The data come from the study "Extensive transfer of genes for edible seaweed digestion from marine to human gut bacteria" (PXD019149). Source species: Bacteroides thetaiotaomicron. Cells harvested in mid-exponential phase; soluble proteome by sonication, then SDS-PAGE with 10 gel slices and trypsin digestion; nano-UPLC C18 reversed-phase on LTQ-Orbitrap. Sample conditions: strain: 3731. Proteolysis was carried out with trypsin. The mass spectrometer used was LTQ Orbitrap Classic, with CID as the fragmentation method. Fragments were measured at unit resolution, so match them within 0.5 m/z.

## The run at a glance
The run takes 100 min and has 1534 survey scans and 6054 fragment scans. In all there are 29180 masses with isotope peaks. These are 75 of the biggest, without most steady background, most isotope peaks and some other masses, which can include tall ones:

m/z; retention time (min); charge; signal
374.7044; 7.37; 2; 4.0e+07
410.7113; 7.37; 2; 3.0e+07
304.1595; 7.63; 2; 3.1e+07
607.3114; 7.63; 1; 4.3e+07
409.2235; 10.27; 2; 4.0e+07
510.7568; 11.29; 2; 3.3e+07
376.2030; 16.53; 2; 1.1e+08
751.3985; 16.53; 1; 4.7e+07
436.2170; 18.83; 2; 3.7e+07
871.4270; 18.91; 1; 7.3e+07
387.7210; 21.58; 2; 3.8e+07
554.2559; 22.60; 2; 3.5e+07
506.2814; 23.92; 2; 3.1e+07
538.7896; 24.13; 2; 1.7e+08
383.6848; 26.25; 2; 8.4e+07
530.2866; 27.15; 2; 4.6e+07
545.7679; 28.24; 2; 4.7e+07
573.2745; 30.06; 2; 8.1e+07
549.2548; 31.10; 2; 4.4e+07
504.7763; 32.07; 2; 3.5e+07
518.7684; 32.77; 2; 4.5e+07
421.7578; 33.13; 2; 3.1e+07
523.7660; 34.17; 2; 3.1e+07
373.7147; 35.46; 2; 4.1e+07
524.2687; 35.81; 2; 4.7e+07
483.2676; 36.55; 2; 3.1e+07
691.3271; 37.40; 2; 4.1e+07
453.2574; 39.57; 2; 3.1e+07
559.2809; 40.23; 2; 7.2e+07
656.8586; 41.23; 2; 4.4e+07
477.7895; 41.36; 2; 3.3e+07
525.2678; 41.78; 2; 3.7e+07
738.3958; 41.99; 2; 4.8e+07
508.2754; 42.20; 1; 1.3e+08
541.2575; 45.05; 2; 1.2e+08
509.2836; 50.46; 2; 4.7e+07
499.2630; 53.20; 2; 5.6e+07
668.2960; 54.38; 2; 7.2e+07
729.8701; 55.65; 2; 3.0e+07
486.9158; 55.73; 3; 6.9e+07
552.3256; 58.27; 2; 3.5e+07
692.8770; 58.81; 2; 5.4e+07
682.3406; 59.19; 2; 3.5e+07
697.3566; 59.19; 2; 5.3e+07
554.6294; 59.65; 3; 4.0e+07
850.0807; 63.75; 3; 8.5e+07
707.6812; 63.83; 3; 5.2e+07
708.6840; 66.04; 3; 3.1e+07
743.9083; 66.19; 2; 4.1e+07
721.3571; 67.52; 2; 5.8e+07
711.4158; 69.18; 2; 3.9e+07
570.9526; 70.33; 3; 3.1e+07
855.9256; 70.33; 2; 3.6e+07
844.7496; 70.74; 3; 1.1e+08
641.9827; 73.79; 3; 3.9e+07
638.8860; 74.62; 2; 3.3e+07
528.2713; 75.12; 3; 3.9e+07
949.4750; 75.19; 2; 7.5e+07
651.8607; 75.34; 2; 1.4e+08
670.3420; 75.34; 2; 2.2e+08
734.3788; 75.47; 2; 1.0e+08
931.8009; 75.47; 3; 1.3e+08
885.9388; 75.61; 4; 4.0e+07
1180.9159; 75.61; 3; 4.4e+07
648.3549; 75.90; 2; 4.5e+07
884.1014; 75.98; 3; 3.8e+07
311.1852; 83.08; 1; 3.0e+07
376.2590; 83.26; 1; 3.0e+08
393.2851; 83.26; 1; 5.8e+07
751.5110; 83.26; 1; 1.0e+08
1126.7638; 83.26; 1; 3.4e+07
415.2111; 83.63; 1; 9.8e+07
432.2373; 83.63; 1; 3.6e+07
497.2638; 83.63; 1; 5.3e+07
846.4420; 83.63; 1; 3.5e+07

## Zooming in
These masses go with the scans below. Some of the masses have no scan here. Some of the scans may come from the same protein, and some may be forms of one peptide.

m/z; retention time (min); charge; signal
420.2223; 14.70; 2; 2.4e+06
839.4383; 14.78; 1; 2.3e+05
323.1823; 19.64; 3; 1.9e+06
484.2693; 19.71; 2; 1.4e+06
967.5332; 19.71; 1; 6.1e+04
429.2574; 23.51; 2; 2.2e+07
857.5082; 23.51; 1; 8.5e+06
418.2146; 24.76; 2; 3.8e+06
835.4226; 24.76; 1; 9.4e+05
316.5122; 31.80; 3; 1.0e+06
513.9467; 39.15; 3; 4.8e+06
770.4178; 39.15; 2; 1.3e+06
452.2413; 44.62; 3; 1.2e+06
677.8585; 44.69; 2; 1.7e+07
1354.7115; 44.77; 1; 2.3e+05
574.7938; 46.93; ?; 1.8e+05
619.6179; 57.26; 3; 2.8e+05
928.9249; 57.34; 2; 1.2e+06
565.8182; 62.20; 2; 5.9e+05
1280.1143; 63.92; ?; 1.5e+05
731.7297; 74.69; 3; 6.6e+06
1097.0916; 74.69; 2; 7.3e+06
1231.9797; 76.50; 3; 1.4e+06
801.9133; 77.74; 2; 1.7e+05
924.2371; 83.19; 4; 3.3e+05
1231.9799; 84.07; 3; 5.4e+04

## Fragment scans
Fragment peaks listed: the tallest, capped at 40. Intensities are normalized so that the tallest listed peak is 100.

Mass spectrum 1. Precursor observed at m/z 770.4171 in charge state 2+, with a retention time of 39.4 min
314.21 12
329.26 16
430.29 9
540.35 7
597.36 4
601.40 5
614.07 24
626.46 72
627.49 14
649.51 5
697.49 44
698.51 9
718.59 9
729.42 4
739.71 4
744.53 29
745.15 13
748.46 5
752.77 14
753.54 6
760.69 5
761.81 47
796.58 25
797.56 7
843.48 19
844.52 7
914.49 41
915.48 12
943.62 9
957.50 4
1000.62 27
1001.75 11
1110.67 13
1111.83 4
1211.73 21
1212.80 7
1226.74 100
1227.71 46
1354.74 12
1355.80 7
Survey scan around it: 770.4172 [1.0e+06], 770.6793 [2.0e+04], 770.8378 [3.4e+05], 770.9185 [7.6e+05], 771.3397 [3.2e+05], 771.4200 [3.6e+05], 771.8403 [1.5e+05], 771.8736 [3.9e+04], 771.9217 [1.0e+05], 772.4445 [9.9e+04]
Candidates:
  GKGAPEGFVAPVTPGR | 0.99
Source protein: Large ribosomal subunit protein uL16 (rplP, Q8A483)
Fragment annotation:
mz,ion
314.21,b4
329.26,y3
430.29,y4
540.35,b6
597.36,b7
614.07,y12++
626.46,y6
627.49,y6 isotope
649.51,y13++
697.49,y7
698.51,y7 isotope
744.53,b8
761.81,prec-H2O++
796.58,y8
797.56,y8 isotope
843.48,b9
844.52,b9 isotope
914.49,b10
915.48,b10 isotope
943.62,y9
1000.62,y10
1001.75,y10 isotope
1110.67,b12
1111.83,b12 isotope
1211.73,b13
1212.80,b13 isotope
1226.74,y12
1227.71,y12 isotope
1354.74,y14
1355.80,y14 isotope

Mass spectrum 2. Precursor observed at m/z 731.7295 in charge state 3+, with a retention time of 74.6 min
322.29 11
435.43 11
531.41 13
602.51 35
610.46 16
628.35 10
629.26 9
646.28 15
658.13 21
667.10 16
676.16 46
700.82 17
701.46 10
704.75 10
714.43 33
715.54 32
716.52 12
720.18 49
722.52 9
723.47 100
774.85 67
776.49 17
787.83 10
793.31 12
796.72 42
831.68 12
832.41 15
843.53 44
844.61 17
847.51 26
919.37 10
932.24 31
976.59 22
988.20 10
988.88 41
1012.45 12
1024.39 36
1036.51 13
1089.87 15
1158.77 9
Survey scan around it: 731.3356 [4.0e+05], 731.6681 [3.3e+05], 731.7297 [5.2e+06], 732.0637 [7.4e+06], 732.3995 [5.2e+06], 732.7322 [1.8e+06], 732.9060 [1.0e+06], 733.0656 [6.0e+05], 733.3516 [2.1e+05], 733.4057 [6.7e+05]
Candidates:
  VSSTGTIFGSVSNIQIAEALAK | 0.90
Source protein: Large ribosomal subunit protein bL9 (rplI, Q8A5S7)
Fragment annotation:
mz,ion
531.41,y5
602.51,y6
610.46,b13-H2O++
628.35,b7-H2O
646.28,b7
667.10,b14-H2O++
676.16,b14++
700.82,y14++
774.85,y15++
793.31,b8
796.72,b16++
832.41,b9-H2O or b17++
843.53,y8
844.61,y8 isotope
919.37,b10-H2O
932.24,b19++
988.88,b20++
1024.39,b21++
1036.51,b11

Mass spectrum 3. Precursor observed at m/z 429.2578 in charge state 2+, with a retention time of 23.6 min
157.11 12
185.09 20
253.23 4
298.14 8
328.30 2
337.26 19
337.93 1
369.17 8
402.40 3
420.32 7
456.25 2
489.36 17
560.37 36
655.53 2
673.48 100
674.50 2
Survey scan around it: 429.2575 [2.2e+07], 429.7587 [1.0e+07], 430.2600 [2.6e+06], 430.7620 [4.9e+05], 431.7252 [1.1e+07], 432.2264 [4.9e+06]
Candidates:
  AIIASPSAK | 0.99
Source protein: Large ribosomal subunit protein bL9 (rplI, Q8A5S7)
Fragment annotation:
mz,ion
157.11,a2
185.09,b2
298.14,b3
337.26,y7++
369.17,b4
402.40,y4
420.32,prec-H2O++
456.25,b5
489.36,y5
560.37,y6
655.53,y7-H2O
673.48,y7
674.50,y7 isotope

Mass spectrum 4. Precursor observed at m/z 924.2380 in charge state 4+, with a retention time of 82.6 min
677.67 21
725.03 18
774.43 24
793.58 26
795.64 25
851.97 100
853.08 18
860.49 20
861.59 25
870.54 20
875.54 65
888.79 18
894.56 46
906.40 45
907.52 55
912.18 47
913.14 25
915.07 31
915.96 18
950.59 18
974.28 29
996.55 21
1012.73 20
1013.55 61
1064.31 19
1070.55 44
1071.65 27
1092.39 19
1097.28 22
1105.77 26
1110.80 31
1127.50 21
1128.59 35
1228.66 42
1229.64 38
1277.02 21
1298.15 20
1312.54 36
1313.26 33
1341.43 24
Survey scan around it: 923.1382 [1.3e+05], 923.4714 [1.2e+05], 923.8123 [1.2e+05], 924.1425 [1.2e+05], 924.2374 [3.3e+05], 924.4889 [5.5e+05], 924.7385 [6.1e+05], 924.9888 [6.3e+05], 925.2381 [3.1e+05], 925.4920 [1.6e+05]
Candidates:
  EVNELATILKEEYGIEPAAAAVAVAAGPAAGAAAVEEK | 0.60
Source protein: Large ribosomal subunit protein bL12 (rplL, Q8A468), if the peptide is right
Fragment annotation:
mz,ion
774.43,y8
795.64,b14++
851.97,b15++
870.54,b8
996.55,y23++ or y11-NH3
1013.55,y11
1070.55,y12
1277.02,b25++
1312.54,b26++
1341.43,b27++

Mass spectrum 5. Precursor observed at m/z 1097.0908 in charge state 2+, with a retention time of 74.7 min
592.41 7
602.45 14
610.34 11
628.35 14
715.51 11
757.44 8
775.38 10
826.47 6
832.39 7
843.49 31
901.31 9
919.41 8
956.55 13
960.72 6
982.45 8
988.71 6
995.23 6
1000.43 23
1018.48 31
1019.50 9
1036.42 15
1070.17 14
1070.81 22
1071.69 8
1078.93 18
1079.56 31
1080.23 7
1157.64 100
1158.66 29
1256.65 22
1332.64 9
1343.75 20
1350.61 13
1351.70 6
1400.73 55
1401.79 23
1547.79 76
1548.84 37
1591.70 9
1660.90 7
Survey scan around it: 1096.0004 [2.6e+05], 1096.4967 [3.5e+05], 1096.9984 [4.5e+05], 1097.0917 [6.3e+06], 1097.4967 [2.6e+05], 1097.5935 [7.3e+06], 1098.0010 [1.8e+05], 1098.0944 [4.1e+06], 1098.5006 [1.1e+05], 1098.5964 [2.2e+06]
Same neutral mass as scan 2, in a different charge state and at about the same time. The peaks in common include scan 2's b11, y6 and y8.
Candidates:
  VSSTGTIFGSVSNIQIAEALAK | 0.99
Source protein: Large ribosomal subunit protein bL9 (rplI, Q8A5S7)
Fragment annotation:
mz,ion
602.45,y6
628.35,b7-H2O
715.51,y7
775.38,b8-H2O
826.47,y8-NH3
832.39,b9-H2O
843.49,y8
919.41,b10-H2O
956.55,y9
960.72,y19++
995.23,y20-H2O++
1018.48,b11-H2O
1019.50,b11-H2O isotope
1036.42,b11
1157.64,y11
1158.66,y11 isotope
1256.65,y12
1332.64,b14-H2O
1343.75,y13
1350.61,b14
1351.70,b14 isotope
1400.73,y14
1401.79,y14 isotope
1547.79,y15
1548.84,y15 isotope
1591.70,b16
1660.90,y16

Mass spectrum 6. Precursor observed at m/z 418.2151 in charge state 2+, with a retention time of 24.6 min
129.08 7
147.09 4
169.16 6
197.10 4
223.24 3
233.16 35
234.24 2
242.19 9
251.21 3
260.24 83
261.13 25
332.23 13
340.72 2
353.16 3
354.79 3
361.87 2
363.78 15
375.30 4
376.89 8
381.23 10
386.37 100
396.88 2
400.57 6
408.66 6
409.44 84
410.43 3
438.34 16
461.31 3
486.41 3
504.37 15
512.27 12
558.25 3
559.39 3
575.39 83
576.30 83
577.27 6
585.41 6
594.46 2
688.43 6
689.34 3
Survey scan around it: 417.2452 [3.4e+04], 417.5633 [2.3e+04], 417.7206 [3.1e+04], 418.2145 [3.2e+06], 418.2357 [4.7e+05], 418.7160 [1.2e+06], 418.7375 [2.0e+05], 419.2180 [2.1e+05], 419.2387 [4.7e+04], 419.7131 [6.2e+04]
Candidates:
  M[Oxidation]LAEDLK | 0.99
Source protein: Large ribosomal subunit protein bL9 (rplI, Q8A5S7)
Fragment annotation:
mz,ion
129.08,y1-H2O
147.09,y1
233.16,a2
242.19,y2-H2O
260.24,y2
332.23,b3
375.30,y3
409.44,prec-H2O++
461.31,b4
486.41,y4-H2O
504.37,y4
575.39,y5
576.30,b5
577.27,b5 isotope
688.43,y6
689.34,b6

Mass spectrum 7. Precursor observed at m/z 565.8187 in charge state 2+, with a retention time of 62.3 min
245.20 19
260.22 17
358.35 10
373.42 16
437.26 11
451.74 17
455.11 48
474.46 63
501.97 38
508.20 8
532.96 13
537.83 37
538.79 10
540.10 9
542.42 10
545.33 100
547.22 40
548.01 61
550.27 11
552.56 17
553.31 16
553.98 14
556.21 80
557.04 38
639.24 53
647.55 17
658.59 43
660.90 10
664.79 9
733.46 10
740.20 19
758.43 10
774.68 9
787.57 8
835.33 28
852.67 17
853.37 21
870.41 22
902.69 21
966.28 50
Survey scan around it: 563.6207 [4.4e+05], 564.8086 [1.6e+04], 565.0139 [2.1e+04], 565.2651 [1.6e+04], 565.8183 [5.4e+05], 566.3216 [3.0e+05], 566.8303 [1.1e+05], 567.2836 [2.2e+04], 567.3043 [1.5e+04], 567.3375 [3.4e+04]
Candidates:
  EVN[Deamidated]ELATILK | 0.99
Source protein: Large ribosomal subunit protein bL12 (rplL, Q8A468)
Fragment annotation:
mz,ion
260.22,y2
373.42,y3
474.46,y4
545.33,y5
658.59,y6
758.43,b7
787.57,y7
902.69,y8

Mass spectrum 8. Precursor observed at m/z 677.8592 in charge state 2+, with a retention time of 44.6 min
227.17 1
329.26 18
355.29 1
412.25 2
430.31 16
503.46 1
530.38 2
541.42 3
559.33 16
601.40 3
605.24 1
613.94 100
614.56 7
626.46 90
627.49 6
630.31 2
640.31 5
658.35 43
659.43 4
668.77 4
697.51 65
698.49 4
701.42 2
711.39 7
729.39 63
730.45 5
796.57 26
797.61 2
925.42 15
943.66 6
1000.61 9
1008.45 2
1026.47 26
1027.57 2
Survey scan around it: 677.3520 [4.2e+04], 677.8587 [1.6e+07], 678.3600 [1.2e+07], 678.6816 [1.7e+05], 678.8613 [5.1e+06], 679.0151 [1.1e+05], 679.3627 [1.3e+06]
Against scan 1, the neutral mass is about 185.12 Da lighter. Recurring here: scan 1's y3, y4, y6, y7, y8, y9, y10 and y12++. Shifted by that mass: that scan's b6 to 355.29 (b4 here), b8 to 559.33 (b6 here), b9 to 658.35 (b7 here), b10 to 729.39 (b8 here), b12 to 925.42 (b10 here).
Candidates:
  GAPEGFVAPVTPGR | 0.99
Source protein: Large ribosomal subunit protein uL16 (rplP, Q8A483)
Fragment annotation:
mz,ion
329.26,y3
355.29,b4
430.31,y4
541.42,b6-H2O
559.33,b6
613.94,y12++
626.46,y6
627.49,y6 isotope
658.35,b7
659.43,b7 isotope
668.77,prec-H2O++
697.51,y7
698.49,y7 isotope
711.39,b8-H2O
729.39,b8
730.45,b8 isotope
796.57,y8
797.61,y8 isotope
925.42,b10
943.66,y9
1000.61,y10
1026.47,b11
1027.57,b11 isotope

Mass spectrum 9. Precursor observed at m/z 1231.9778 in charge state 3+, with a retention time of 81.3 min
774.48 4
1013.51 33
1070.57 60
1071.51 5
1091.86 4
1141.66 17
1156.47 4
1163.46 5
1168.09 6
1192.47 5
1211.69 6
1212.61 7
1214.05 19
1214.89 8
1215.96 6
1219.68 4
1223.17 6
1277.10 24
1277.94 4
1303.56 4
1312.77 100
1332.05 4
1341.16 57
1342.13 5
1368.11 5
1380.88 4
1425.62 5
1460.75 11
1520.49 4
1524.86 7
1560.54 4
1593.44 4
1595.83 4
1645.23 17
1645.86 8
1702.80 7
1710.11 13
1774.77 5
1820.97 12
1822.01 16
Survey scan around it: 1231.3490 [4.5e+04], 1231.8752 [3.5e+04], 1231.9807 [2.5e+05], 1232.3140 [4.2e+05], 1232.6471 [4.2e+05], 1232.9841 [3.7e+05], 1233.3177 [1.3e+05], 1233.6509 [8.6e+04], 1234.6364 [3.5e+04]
Candidates:
  EVNELATILKEEYGIEPAAAAVAVAAGPAAGAAAVEEK | 0.90
Source protein: Large ribosomal subunit protein bL12 (rplL, Q8A468)
Fragment annotation:
mz,ion
774.48,y8
1013.51,y11
1070.57,y12
1141.66,y13
1212.61,y14
1277.10,b25++
1312.77,b26++
1341.16,b27++
1380.88,b28-H2O++
1524.86,b32++
1560.54,b33++
1595.83,b34++
1645.23,b35++
1702.80,b15
1710.11,b36++

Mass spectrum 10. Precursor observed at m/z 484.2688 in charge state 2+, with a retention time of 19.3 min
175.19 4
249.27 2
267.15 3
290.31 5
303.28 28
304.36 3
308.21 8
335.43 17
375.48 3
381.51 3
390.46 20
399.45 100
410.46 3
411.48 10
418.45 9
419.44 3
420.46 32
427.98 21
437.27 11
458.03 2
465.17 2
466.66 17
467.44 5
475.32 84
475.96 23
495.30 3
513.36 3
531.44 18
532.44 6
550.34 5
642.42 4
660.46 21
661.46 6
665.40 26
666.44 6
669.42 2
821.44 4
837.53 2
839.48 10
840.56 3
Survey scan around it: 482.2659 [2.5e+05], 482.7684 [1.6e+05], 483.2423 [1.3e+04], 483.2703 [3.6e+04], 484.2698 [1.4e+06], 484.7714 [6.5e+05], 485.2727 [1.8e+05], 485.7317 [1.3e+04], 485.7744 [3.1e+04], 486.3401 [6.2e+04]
Candidates:
  LGHEIDRK | 0.99
Source protein: Large ribosomal subunit protein bL9 (rplI, Q8A5S7)
Fragment annotation:
mz,ion
290.31,b3-H2O
303.28,y2
308.21,b3
390.46,y6-H2O++
399.45,y6++
411.48,b7++
418.45,y3
419.44,y3 isotope
427.98,y7++
437.27,b4
475.32,prec-H2O++
513.36,y4-H2O
531.44,y4
550.34,b5
642.42,y5-H2O
660.46,y5
661.46,y5 isotope
665.40,b6
666.44,b6 isotope
821.44,b7
837.53,y7-NH3

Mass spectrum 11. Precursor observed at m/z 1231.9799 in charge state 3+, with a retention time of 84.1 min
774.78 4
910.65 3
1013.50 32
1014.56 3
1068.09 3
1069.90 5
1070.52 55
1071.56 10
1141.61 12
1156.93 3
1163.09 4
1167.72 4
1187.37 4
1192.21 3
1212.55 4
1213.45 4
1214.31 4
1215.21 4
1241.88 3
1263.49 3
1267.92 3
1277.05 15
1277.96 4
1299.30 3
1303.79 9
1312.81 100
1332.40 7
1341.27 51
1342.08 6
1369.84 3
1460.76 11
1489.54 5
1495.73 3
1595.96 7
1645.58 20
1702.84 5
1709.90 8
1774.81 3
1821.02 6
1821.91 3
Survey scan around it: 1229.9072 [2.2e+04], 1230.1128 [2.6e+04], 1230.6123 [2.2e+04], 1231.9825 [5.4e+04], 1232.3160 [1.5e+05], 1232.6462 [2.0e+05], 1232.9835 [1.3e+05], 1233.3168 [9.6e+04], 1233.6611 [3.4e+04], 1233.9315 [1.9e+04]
The same precursor as scan 9, but 3 min later. Recurring here: scan 9's b27++, b34++, b35++, b36++, y11, y12, y13 and y14.
Candidates:
  EVNELATILKEEYGIEPAAAAVAVAAGPAAGAAAVEEK | 0.90
Source protein: Large ribosomal subunit protein bL12 (rplL, Q8A468)
Fragment annotation:
mz,ion
1013.50,y11
1014.56,y11 isotope
1070.52,y12
1141.61,y13
1163.09,y26++
1192.21,b23++
1212.55,y14
1241.88,b24++
1277.05,b25++
1303.79,b26-H2O++
1312.81,b26++
1341.27,b27++
1369.84,b12
1489.54,b31++
1595.96,b34++
1645.58,b35++
1702.84,b15
1709.90,b36++

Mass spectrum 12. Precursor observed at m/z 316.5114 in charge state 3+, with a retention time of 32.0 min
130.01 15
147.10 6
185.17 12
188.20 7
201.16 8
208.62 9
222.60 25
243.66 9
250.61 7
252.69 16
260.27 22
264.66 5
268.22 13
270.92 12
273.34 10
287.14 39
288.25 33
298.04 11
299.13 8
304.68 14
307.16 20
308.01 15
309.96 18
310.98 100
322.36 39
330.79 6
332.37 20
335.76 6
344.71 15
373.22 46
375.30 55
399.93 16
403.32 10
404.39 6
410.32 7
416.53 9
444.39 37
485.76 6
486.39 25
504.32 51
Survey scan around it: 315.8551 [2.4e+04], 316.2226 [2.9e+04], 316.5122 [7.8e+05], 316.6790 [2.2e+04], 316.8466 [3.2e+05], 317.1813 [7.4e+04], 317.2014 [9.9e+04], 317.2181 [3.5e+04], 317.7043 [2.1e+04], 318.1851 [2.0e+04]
Against scan 6, the neutral mass is about 112.10 Da heavier. The peaks in common include scan 6's y1, y2, y3 and y4. Moved by the same mass: scan 6's b3 to 444.39 (b4 here).
Candidates:
  KMLAEDLK | 0.99
Source protein: Large ribosomal subunit protein bL9 (rplI, Q8A5S7)
Fragment annotation:
mz,ion
147.10,y1
188.20,y3++
252.69,y4++
260.27,y2
287.14,b5++
344.71,b6++ or y6++
373.22,b3
375.30,y3
410.32,y7++
444.39,b4
504.32,y4

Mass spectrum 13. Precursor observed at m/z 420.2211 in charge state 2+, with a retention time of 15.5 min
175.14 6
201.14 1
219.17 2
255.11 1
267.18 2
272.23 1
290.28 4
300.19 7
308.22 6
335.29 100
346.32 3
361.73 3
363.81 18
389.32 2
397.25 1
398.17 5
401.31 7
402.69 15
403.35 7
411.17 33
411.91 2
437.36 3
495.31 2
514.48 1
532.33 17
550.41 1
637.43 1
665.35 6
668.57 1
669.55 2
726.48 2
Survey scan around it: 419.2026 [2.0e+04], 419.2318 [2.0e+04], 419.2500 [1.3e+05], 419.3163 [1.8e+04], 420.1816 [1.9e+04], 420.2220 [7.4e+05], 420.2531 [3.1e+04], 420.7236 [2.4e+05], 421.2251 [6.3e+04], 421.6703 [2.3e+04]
Against scan 10, the neutral mass is about 128.10 Da lighter. The peaks in common include that scan's b3, b4, b5 and b6. Shifted by that mass, divided by the ion's charge: that scan's y2 to 175.14 (y1 here), y4 to 403.35 (y3 here), y5 to 532.33 (y4 here), y6++ to 335.29 (y5++ here), y7++ to 363.81 (y6++ here).
Candidates:
  LGHEIDR | 0.99
Source protein: Large ribosomal subunit protein bL9 (rplI, Q8A5S7)
Fragment annotation:
mz,ion
175.14,y1
219.17,b4++
308.22,b3
335.29,y5++
363.81,y6++
403.35,y3
411.17,prec-H2O++
437.36,b4
532.33,y4
550.41,b5
665.35,b6
669.55,y5

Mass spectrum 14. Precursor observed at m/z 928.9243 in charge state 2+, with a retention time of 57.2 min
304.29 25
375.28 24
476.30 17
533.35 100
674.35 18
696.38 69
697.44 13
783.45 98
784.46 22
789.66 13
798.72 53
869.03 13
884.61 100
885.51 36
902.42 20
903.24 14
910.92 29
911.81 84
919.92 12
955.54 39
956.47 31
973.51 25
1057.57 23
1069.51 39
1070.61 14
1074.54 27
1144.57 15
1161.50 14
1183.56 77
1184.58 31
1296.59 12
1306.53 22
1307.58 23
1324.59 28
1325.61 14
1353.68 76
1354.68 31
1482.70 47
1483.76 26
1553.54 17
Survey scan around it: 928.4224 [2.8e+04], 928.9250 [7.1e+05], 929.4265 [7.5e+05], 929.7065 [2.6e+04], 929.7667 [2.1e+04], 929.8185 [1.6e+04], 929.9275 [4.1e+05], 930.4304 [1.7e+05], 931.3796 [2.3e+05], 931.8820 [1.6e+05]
Candidates:
  NFIEGLNNATSYGGDER | 0.99
Source protein: DUF4847 domain-containing protein (GAN93_09380, A0A412G813)
Fragment annotation:
mz,ion
304.29,y2
375.28,b3
476.30,y4
533.35,y5
674.35,b6
696.38,y6
697.44,y6 isotope
783.45,y7
784.46,y7 isotope
789.66,y15-H2O++
798.72,y15++
884.61,y8
885.51,y8 isotope
902.42,b8
903.24,b8 isotope
919.92,prec-H2O++
955.54,y9
973.51,b9
1057.57,b10-NH3
1069.51,y10
1070.61,y10 isotope
1074.54,b10
1144.57,b11-NH3
1161.50,b11
1183.56,y11
1184.58,y11 isotope
1296.59,y12
1307.58,b12-NH3
1324.59,b12
1325.61,b12 isotope
1353.68,y13
1354.68,y13 isotope
1482.70,y14
1483.76,y14 isotope

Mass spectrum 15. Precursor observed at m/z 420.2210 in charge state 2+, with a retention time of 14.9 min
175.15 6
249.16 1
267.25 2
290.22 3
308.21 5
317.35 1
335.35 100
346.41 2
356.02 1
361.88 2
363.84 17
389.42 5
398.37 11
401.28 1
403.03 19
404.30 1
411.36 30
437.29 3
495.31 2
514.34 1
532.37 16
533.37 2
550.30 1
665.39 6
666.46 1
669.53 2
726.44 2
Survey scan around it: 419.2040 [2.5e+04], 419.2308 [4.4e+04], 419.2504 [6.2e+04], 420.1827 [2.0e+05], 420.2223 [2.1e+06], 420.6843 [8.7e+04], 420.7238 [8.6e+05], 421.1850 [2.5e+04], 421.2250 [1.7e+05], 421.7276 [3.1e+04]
The same precursor as scan 13. Shared peaks include scan 13's b3, b4, b6, y1, y4, y5++ and y6++.
Candidates:
  LGHEIDR | 0.99
Source protein: Large ribosomal subunit protein bL9 (rplI, Q8A5S7)
Fragment annotation:
mz,ion
175.15,y1
308.21,b3
335.35,y5++
363.84,y6++
411.36,prec-H2O++
437.29,b4
532.37,y4
665.39,b6
666.46,b6 isotope

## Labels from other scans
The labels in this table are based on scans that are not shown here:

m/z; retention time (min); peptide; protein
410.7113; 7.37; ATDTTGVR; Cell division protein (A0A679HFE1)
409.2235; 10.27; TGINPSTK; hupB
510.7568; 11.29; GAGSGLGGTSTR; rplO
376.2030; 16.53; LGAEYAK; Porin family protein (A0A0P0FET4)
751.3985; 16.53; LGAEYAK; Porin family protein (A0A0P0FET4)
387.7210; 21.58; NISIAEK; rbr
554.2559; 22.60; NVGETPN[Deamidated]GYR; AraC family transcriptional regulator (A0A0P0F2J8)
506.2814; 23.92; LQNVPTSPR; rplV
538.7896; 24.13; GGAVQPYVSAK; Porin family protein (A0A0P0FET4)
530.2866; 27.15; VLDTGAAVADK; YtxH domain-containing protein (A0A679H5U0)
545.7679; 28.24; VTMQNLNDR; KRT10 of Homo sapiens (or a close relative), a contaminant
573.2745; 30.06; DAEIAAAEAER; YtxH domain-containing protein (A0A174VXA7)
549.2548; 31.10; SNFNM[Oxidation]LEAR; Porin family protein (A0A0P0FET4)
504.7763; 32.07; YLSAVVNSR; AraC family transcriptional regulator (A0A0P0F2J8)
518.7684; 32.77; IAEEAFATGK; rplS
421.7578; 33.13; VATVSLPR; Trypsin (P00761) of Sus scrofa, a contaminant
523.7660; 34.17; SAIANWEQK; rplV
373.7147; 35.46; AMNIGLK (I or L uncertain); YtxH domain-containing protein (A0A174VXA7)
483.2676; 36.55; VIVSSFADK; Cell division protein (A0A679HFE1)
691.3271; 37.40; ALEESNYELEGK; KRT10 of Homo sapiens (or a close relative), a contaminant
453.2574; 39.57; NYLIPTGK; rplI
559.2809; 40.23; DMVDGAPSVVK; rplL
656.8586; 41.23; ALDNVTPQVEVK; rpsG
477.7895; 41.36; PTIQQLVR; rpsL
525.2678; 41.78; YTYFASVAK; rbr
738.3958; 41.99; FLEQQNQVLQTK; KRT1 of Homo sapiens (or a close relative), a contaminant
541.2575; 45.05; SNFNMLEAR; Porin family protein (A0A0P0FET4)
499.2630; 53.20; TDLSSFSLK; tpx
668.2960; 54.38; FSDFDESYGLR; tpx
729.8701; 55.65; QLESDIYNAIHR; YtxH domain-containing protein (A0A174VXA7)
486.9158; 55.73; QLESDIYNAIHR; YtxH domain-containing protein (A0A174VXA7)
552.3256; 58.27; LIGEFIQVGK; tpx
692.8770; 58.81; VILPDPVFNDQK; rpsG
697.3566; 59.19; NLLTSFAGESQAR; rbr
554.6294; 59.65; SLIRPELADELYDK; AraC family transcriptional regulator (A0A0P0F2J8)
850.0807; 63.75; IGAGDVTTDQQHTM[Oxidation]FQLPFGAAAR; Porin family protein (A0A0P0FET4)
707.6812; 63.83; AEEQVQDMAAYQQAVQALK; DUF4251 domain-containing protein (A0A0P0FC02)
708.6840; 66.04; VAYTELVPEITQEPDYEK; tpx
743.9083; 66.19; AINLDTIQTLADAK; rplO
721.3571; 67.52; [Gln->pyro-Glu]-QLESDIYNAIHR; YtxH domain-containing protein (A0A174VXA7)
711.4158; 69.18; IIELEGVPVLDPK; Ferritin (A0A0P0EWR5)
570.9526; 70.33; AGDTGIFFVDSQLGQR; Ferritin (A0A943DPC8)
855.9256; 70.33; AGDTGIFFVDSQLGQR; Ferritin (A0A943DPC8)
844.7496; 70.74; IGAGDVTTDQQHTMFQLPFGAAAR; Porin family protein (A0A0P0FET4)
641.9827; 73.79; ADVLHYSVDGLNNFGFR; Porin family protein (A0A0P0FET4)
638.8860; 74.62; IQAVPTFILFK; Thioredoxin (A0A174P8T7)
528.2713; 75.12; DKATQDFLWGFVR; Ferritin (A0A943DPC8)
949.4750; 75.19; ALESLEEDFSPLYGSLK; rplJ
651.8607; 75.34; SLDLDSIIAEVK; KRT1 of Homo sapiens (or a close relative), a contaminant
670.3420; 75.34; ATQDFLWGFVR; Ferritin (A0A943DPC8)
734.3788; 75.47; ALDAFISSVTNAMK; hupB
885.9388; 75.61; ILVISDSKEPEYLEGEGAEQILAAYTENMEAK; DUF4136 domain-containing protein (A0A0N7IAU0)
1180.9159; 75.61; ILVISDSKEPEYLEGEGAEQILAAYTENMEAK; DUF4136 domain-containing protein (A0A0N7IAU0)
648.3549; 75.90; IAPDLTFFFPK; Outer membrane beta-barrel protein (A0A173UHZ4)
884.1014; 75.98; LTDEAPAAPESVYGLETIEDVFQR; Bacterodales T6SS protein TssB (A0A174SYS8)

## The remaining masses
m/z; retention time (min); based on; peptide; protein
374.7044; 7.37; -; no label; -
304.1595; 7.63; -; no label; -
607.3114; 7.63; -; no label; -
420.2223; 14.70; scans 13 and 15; LGHEIDR; rplI
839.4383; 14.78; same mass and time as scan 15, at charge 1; LGHEIDR; rplI
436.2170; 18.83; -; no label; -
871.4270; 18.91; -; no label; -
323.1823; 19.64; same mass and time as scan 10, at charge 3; LGHEIDRK; rplI
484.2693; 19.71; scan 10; LGHEIDRK; rplI
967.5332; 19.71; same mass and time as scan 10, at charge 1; LGHEIDRK; rplI
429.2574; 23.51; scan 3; AIIASPSAK; rplI
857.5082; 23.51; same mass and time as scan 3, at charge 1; AIIASPSAK; rplI
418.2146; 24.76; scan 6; M[Oxidation]LAEDLK; rplI
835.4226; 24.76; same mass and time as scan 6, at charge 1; M[Oxidation]LAEDLK; rplI
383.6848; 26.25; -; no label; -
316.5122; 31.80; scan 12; KMLAEDLK; rplI
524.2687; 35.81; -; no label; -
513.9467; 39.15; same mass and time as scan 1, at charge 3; GKGAPEGFVAPVTPGR; rplP
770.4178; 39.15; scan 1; GKGAPEGFVAPVTPGR; rplP
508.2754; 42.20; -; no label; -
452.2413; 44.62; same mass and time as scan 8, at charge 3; GAPEGFVAPVTPGR; rplP
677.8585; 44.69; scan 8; GAPEGFVAPVTPGR; rplP
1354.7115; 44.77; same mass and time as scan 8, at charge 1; GAPEGFVAPVTPGR; rplP
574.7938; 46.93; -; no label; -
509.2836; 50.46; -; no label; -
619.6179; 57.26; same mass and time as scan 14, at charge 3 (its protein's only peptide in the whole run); NFIEGLNNATSYGGDER; DUF4847 domain-containing protein (A0A412G813) (rests on one peptide)
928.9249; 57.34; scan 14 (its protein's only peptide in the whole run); NFIEGLNNATSYGGDER; DUF4847 domain-containing protein (A0A412G813) (rests on one peptide)
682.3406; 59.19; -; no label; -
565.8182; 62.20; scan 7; EVN[Deamidated]ELATILK; rplL
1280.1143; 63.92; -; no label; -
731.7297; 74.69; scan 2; VSSTGTIFGSVSNIQIAEALAK; rplI
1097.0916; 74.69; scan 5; VSSTGTIFGSVSNIQIAEALAK; rplI
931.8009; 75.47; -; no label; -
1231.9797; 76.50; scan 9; EVNELATILKEEYGIEPAAAAVAVAAGPAAGAAAVEEK; rplL
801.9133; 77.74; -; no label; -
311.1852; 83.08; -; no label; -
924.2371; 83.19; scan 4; EVNELATILKEEYGIEPAAAAVAVAAGPAAGAAAVEEK (uncertain); rplL, if the peptide is right
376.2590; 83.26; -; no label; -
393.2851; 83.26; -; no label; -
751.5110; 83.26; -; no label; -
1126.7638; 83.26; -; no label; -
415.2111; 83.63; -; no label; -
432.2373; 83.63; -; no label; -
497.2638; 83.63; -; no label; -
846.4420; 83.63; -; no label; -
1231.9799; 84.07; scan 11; EVNELATILKEEYGIEPAAAAVAVAAGPAAGAAAVEEK; rplL

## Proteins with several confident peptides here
- Scans 1 and 8: 2 peptides of Large ribosomal subunit protein uL16 (rplP, Q8A483). These scans cover residues 86-101 of its 144 residues.
- Scans 2, 3, 5, 6, 10, 12, 13 and 15: 6 peptides of Large ribosomal subunit protein bL9 (rplI, Q8A5S7). These scans cover residues 36-52 and 83-112 of its 147 residues.
- Scans 7, 9 and 11: 2 peptides of Large ribosomal subunit protein bL12 (rplL, Q8A468). These scans cover residues 18-55 of its 124 residues. Scan 4 may belong here too.